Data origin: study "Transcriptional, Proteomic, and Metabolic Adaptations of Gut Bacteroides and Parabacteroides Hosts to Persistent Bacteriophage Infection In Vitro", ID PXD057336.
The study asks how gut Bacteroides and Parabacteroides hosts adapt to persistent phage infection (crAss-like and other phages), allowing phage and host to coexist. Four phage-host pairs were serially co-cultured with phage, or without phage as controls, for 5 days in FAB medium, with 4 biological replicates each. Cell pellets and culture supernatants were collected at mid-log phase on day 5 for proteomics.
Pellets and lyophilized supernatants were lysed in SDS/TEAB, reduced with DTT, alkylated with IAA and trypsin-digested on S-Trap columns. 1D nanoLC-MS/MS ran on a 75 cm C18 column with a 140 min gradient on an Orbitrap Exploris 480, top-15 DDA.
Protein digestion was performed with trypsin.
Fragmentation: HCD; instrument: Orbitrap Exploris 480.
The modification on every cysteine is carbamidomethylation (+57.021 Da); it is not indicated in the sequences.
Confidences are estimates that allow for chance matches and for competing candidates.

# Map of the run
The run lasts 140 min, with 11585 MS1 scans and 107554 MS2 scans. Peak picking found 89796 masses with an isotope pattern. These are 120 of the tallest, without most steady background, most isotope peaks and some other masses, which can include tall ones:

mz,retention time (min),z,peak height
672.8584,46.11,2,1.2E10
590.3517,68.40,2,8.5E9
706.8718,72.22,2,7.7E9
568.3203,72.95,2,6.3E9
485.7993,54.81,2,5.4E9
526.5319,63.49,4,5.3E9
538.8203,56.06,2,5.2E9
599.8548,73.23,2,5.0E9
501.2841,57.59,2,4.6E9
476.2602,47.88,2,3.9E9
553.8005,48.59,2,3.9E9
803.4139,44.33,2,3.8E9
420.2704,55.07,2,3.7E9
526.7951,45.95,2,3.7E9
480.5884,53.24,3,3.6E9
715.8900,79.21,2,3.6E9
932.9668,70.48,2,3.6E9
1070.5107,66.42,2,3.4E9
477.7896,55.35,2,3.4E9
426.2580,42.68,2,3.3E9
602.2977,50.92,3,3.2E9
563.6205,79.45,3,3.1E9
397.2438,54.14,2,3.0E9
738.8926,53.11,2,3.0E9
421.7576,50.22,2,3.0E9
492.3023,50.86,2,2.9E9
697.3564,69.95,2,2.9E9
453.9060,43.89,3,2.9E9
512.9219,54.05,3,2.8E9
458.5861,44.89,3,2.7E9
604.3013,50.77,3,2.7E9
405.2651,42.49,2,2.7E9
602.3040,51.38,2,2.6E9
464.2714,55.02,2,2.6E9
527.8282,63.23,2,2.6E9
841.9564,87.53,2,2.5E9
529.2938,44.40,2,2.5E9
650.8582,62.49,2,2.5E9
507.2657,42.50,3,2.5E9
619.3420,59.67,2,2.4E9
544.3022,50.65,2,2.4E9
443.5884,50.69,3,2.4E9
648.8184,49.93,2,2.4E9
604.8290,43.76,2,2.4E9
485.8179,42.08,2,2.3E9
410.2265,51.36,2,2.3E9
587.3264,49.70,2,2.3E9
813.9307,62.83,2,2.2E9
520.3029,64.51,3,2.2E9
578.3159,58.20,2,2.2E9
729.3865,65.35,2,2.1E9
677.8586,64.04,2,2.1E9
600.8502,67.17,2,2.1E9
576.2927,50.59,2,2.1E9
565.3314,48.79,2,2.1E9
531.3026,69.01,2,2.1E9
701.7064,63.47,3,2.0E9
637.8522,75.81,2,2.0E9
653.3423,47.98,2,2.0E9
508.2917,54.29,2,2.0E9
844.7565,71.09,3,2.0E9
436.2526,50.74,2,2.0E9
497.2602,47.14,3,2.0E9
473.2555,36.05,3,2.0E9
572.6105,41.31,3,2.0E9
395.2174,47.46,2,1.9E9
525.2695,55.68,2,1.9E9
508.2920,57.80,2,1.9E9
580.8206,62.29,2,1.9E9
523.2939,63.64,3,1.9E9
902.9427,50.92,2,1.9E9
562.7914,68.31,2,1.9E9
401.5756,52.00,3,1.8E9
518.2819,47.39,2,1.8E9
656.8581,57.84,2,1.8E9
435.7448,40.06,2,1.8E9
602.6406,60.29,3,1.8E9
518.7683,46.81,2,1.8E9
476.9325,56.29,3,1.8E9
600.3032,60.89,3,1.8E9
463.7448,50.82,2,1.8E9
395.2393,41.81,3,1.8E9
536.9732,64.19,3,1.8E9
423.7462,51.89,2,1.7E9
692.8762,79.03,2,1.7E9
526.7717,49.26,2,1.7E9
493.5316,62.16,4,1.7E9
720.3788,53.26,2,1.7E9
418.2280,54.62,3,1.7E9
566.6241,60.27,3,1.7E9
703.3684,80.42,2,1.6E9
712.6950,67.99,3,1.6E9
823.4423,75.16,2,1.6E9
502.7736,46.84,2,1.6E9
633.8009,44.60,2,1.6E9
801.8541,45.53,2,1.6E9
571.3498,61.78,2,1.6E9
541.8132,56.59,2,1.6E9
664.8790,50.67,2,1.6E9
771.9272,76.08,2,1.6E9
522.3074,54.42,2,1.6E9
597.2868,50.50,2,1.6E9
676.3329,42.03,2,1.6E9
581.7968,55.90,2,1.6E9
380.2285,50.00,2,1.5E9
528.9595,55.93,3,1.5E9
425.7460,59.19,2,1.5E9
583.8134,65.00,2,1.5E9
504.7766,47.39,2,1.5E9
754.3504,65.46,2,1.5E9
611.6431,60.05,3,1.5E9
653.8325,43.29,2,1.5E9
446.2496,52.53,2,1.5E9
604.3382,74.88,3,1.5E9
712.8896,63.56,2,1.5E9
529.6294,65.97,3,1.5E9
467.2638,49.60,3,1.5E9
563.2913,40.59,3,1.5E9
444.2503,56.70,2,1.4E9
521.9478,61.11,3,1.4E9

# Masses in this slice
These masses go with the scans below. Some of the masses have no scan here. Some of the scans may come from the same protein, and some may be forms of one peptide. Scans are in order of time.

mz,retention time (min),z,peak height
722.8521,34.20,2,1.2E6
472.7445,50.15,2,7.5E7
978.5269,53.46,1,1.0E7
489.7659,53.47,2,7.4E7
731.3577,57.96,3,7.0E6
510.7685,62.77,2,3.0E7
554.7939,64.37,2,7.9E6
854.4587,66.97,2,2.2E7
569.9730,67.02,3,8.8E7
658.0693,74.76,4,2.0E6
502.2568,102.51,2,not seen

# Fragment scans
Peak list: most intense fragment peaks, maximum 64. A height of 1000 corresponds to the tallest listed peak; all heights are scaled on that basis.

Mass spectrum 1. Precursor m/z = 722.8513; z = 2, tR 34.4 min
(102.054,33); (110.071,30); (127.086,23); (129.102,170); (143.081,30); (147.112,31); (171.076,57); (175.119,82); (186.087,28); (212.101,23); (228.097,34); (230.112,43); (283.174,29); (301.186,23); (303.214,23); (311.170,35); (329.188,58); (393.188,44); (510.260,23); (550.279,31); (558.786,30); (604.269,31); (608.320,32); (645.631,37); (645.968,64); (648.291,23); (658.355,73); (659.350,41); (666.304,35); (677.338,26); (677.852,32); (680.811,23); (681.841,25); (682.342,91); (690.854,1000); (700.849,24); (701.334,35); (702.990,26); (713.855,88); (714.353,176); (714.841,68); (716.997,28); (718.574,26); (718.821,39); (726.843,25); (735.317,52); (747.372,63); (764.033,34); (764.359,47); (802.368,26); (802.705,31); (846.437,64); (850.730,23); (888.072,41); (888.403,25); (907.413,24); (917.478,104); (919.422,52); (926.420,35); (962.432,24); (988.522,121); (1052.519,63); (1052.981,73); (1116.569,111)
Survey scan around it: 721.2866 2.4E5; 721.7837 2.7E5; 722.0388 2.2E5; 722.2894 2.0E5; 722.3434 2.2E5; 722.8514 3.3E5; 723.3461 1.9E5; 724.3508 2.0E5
Interpretation: unknown

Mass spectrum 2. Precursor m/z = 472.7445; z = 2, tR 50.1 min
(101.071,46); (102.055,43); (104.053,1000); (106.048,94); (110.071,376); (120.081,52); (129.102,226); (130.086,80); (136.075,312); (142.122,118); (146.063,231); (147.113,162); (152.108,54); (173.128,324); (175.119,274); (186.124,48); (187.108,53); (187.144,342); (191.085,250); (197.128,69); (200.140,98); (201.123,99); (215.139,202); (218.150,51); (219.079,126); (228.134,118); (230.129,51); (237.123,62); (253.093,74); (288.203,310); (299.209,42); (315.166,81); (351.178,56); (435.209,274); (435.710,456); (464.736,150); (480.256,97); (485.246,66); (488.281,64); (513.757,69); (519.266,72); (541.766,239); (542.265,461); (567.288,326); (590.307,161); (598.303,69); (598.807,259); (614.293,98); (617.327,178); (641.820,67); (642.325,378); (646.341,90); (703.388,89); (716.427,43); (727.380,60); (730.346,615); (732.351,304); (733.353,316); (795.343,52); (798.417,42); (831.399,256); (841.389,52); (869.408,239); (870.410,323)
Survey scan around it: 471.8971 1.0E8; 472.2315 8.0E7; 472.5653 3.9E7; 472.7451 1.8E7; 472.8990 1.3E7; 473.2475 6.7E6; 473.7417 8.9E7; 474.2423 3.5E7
Interpretation: LTYSTGFR (prob. 99%)
Labelled peaks:
ion	m/z
y1	175.119
y4	480.256
y5	567.288
y6	730.346
y7	831.399
b2	215.139
b2-H2O	197.128
a2	187.144
Imm-F	120.081
Imm-Y	136.075
Probably mixed in: MSLGGVHDEAEIR [z=3] - b2 219.079, y2 288.203, y4 488.281, y5 617.327, y6 732.351, y7 869.408

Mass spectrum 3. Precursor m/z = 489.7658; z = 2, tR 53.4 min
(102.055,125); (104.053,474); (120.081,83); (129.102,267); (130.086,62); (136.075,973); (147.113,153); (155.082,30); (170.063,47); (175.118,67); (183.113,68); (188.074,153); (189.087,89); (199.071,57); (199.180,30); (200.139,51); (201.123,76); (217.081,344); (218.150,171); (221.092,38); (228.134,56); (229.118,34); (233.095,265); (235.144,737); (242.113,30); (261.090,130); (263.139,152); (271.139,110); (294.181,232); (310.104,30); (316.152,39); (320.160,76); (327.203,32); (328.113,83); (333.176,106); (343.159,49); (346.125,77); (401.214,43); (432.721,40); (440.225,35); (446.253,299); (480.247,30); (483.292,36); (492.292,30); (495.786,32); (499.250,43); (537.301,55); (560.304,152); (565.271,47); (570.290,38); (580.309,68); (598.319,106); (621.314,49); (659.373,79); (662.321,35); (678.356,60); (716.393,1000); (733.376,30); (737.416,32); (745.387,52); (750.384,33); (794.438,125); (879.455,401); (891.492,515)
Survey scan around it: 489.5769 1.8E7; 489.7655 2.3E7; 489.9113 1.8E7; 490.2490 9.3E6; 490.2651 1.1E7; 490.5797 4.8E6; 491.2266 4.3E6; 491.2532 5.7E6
Interpretation: VYGVNLDAK (prob. 99%)
Labelled peaks:
ion	m/z
y1	147.113
y2	218.150
y3	333.176
y5	560.304
y6	659.373
y7	716.393
y8	879.455
b2	263.139
b3	320.160
y1-H2O	129.102
y1-NH3	130.086
y2-H2O	200.139
y2-NH3	201.123
y3-NH3	316.152
b4-H2O	401.214
a2	235.144
int(YG)	221.092
int(NL)	228.134
int(LD)	229.118
int(GVN)	271.139
int(VNL)	327.203
int(NLD)	343.159
Imm-Y	136.075
Probably mixed in: MESEVPGSIKDFK [z=3] - b2 261.090, y2 294.181, y4 537.301, y6 737.416, y7 794.438, y8 891.492

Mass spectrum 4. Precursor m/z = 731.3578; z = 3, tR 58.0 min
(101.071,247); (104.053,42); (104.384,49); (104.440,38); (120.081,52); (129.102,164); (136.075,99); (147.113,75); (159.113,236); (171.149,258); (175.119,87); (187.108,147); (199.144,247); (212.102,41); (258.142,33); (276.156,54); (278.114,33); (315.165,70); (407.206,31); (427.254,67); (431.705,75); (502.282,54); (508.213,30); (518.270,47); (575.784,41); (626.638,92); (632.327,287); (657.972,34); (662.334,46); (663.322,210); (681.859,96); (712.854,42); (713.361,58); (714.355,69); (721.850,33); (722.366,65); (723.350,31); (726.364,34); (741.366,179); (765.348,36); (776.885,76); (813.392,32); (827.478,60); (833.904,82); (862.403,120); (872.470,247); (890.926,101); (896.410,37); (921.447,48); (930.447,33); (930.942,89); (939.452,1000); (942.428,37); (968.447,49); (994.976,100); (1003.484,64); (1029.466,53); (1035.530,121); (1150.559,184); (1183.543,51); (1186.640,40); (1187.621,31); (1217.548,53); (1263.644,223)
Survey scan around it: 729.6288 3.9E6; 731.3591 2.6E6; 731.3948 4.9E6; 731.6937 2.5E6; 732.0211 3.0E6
Interpretation: SVQPNNAGTAFFQVNDGNRR (prob. 99%)
Labelled peaks:
ion	m/z
y1	175.119
y4	502.282
y11^2	662.334
y12^2	712.854
y13^2	741.366
y14^2	776.885
y15^2	833.904
y16^2	890.926
y17^2	939.452
y17^3	626.638
y18^2	1003.484
b2	187.108
b3	315.165
y7-NH3	813.392
y17-H2O^2	930.447
y17-NH3^2	930.942
y18-NH3^2	994.976
b12-NH3	1217.548
a2	159.113
Imm-Q	101.071
Imm-F	120.081
y12^2 isotope	713.361
Probably mixed in: VVIDYPKLEEEK [z=2] - y1 147.113, b2 199.144, y2 276.156, b4 427.254, y7 872.470, y8 1035.530, y9 1150.559, b10 1186.640, y10 1263.644

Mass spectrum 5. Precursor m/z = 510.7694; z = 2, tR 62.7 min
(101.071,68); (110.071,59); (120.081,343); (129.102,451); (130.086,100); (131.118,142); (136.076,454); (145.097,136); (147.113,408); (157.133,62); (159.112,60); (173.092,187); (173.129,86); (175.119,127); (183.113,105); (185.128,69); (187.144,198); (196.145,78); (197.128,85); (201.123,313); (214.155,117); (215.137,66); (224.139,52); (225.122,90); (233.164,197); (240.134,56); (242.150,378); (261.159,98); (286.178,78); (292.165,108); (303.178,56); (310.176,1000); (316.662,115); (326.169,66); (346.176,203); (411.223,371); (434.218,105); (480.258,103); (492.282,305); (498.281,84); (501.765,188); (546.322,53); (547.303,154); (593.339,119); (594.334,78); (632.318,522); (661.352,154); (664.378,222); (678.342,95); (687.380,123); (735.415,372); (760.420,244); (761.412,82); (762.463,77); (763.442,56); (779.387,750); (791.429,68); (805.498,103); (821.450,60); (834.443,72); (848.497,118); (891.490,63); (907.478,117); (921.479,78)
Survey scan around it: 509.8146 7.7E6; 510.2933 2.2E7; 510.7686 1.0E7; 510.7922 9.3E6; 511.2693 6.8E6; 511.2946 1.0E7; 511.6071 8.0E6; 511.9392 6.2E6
Interpretation: QLTMLMGAR (prob. 95%)
Labelled peaks:
ion	m/z
y1	175.119
y3	303.178
y4	434.218
y5	547.303
y6	678.342
y7	779.387
b2	242.150
b2-H2O	224.139
b2-NH3	225.122
b3-NH3	326.169
a1	101.071
a2	214.155
parent-H2O^2	501.765
Probably mixed in: TAIAALAAYR [z=2] - b2 173.092, b3 286.178, y4 480.258, y5 593.339, y6 664.378, y7 735.415, y8 848.497

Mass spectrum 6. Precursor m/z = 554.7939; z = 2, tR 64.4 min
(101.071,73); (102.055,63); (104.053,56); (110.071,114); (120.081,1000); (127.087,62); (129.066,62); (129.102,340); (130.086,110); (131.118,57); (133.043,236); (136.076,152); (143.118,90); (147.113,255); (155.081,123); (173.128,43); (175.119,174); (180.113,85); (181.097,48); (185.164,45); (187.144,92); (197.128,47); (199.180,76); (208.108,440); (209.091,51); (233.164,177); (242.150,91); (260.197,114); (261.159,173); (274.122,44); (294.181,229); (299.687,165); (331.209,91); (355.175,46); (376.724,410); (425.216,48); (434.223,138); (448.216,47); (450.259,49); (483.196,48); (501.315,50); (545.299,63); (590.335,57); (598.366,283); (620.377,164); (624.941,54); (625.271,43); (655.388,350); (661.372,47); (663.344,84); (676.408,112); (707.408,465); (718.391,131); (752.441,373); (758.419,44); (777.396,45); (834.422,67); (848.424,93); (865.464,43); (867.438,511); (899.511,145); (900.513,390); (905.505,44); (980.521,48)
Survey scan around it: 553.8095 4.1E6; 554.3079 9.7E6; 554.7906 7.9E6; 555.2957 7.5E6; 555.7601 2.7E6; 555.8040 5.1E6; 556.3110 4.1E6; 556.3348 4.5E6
Interpretation: AGLCSGGFVLK (prob. 99%)
Labelled peaks:
ion	m/z
y1	147.113
y2	260.197
y6	620.377
y7	707.408
y8	867.438
y8^2	434.223
y9	980.521
b2	129.066
b3	242.150
y1-H2O	129.102
y1-NH3	130.086
y8-H2O^2	425.216
a2	101.071
Imm-F	120.081
Imm-C(cam)	133.043
Probably mixed in: EDFGAMVNVK [z=2] - y5 590.335, y6 661.372, y7 718.391, y8 865.464

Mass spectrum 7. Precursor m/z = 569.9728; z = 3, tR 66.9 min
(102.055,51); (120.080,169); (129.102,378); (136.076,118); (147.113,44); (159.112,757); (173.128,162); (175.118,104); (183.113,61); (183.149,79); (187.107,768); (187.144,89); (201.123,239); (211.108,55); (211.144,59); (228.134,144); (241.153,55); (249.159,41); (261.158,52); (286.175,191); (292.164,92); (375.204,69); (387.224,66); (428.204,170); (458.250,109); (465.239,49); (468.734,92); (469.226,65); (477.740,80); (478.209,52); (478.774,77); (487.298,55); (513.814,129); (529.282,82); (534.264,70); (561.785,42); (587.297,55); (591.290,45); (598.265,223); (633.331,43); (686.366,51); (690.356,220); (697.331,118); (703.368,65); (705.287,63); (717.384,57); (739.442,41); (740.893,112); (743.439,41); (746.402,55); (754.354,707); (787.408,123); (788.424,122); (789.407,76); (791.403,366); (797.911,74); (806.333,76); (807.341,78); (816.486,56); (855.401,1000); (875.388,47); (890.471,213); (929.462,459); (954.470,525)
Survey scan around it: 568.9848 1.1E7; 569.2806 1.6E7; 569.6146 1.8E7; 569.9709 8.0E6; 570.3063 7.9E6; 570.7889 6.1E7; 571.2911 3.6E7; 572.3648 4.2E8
Interpretation: INFLYKPTEDLQAR (prob. 99%)
Labelled peaks:
ion	m/z
y1	175.118
y4	487.298
y8	929.462
y8^2	465.239
y9^2	529.282
y12^2	740.893
y13^2	797.911
b2	228.134
b3	375.204
y13-NH3^2	789.407
b2-NH3	211.108
b5-H2O	633.331
Imm-E	102.055
Imm-F	120.080
Imm-Y	136.076
Probably mixed in: SVVTGVEM[Oxidation]FR [z=2] - b2 187.107, b3 286.175, b4 387.224, y4 598.265, y5 697.331, y6 754.354, y7 855.401, y8 954.470

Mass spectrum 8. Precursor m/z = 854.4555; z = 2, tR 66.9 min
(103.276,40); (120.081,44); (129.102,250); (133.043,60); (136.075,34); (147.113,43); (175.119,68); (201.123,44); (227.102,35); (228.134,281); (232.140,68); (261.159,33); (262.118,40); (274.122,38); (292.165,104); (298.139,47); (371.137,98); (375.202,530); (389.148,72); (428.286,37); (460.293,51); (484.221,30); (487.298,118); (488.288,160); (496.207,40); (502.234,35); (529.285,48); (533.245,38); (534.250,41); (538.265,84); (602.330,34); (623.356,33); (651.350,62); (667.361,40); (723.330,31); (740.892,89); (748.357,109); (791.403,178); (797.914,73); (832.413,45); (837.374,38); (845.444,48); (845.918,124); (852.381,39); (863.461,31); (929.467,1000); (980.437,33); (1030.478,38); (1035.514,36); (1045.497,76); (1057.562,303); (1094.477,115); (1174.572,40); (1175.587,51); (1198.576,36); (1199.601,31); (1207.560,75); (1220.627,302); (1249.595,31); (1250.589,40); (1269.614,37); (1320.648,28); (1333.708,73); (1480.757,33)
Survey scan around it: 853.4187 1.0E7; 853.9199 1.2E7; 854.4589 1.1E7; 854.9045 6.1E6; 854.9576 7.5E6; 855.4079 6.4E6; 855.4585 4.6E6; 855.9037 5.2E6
The same neutral mass as scan 7, at another charge and at about the same time. Shared peaks include that scan's b2, b3, y1, y4, y8, y9^2, y12^2 and y13^2.
Interpretation: INFLYKPTEDLQAR (prob. 99%)
Labelled peaks:
ion	m/z
y1	175.119
y4	487.298
y5	602.330
y7	832.413
y8	929.467
y9	1057.562
y9^2	529.285
y10	1220.627
y11	1333.708
y11^2	667.361
y12^2	740.892
y13^2	797.914
b2	228.134
b3	375.202
b4	488.288
b5	651.350
a4	460.293
a5	623.356
parent-H2O^2	845.444
int(FL)	261.159
int(NF)	262.118
int(YK)	292.165
int(NFLY)	538.265
Imm-F	120.081
Imm-Y	136.075
Probably mixed in: EVCLLNQENIM[Oxidation]DSK [z=2] - y1 147.113, b3 389.148, y4 496.207, b4 502.234, y6 723.330, y7 852.381, y8 980.437, y9 1094.477, y10 1207.560, y11 1320.648

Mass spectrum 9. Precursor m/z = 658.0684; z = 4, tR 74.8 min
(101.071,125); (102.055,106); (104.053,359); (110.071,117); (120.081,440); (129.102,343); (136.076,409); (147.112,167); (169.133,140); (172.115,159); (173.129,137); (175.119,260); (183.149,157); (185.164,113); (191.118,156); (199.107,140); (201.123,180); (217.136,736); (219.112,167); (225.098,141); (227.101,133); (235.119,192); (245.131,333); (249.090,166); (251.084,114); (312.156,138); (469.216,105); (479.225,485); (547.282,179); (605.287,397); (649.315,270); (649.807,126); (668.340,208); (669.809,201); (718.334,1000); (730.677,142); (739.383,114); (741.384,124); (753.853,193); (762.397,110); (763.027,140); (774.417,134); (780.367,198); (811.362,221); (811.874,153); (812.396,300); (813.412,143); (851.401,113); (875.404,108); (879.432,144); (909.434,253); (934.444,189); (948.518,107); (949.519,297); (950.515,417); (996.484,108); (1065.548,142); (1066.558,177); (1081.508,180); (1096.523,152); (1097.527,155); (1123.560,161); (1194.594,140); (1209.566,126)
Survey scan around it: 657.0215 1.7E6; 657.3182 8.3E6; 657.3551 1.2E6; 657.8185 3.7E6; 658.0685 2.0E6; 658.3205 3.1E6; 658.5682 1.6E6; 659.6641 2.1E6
Interpretation: MIVPHYAPVDAPEGAFCNIEKDR (prob. 99%)
Labelled peaks:
ion	m/z
y1	175.119
y4	547.282
y6	774.417
y7	934.444
y8	1081.508
y10	1209.566
y10^2	605.287
y11^2	669.809
y12^2	718.334
y12^3	479.225
y13^2	753.853
y14^2	811.362
y16^2	909.434
b2	245.131
b10	1123.560
b11	1194.594
a2	217.136
int(AF-CO)	191.118
int(PE-CO)	199.107
int(AF)	219.112
int(PE)	227.101
int(PH)	235.119
int(PVD)	312.156
int(PHYA)	469.216
Imm-E	102.055
Imm-M	104.053
Imm-H	110.071
Imm-F	120.081
Imm-Y	136.076

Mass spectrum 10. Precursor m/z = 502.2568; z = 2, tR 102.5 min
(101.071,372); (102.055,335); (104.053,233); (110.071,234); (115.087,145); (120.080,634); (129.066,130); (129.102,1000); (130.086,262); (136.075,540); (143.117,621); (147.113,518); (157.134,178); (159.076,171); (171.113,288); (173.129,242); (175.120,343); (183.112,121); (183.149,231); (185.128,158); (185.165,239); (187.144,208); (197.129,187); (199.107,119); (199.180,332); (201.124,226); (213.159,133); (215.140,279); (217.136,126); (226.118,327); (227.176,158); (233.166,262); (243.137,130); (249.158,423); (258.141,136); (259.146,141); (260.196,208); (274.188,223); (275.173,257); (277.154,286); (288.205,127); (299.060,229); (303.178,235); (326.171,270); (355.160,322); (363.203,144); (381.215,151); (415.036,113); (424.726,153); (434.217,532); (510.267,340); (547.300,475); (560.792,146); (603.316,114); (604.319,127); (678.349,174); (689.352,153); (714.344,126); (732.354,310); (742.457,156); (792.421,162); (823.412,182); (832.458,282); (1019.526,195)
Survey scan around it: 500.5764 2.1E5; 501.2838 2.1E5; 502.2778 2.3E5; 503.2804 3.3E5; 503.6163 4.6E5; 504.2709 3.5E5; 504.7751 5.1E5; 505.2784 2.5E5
Against scan 5, this peptide measures about 17.03 Da lighter. The peaks in common include that scan's y1, y3, y4, y5 and y6.
Interpretation: [Gln->pyro-Glu]-QLTMLMGAR (prob. 70%)
Labelled peaks:
ion	m/z
y1	175.120
y3	303.178
y4	434.217
y5	547.300
y6	678.349
b3	326.171
a2	197.129
Imm-Q	101.071
Imm-M	104.053

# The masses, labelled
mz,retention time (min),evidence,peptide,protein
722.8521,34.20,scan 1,unknown,-
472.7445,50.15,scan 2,LTYSTGFR,TonB-dependent receptor (A0AAQ0RTQ3)
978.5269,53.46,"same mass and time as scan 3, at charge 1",VYGVNLDAK,TonB-dependent receptor (A0AAQ0RTQ3)
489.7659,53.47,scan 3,VYGVNLDAK,TonB-dependent receptor (A0AAQ0RTQ3)
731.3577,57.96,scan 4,SVQPNNAGTAFFQVNDGNRR,Uncharacterized protein (A0A3E4KXT1)
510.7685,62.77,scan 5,QLTMLMGAR,TonB-dependent receptor (A0AAQ0RTQ3)
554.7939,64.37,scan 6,AGLCSGGFVLK,Uncharacterized protein (A0A3E4KXT1)
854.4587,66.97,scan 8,INFLYKPTEDLQAR,TonB-dependent receptor (A0AAQ0RTQ3)
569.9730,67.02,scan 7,INFLYKPTEDLQAR,TonB-dependent receptor (A0AAQ0RTQ3)
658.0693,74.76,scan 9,MIVPHYAPVDAPEGAFCNIEKDR,TonB-dependent receptor (A0AAQ0RTQ3)
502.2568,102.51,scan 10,[Gln->pyro-Glu]-QLTMLMGAR (uncertain),"TonB-dependent receptor (A0AAQ0RTQ3), if the peptide is right"

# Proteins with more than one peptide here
- Scans 2, 3, 5, 7, 8 and 9: 5 peptides of TonB-dependent receptor (DWX27_06960, A0AAQ0RTQ3, Bacteroides intestinalis). These scans cover residues 466-474, 490-511, 601-609 and 680-702 of its 773 residues. Scan 10 may belong here too.
- Scans 4 and 6: 2 peptides of Uncharacterized protein (DWX27_13675, A0A3E4KXT1, Bacteroides intestinalis). These scans cover residues 116-126 and 156-175 of its 321 residues.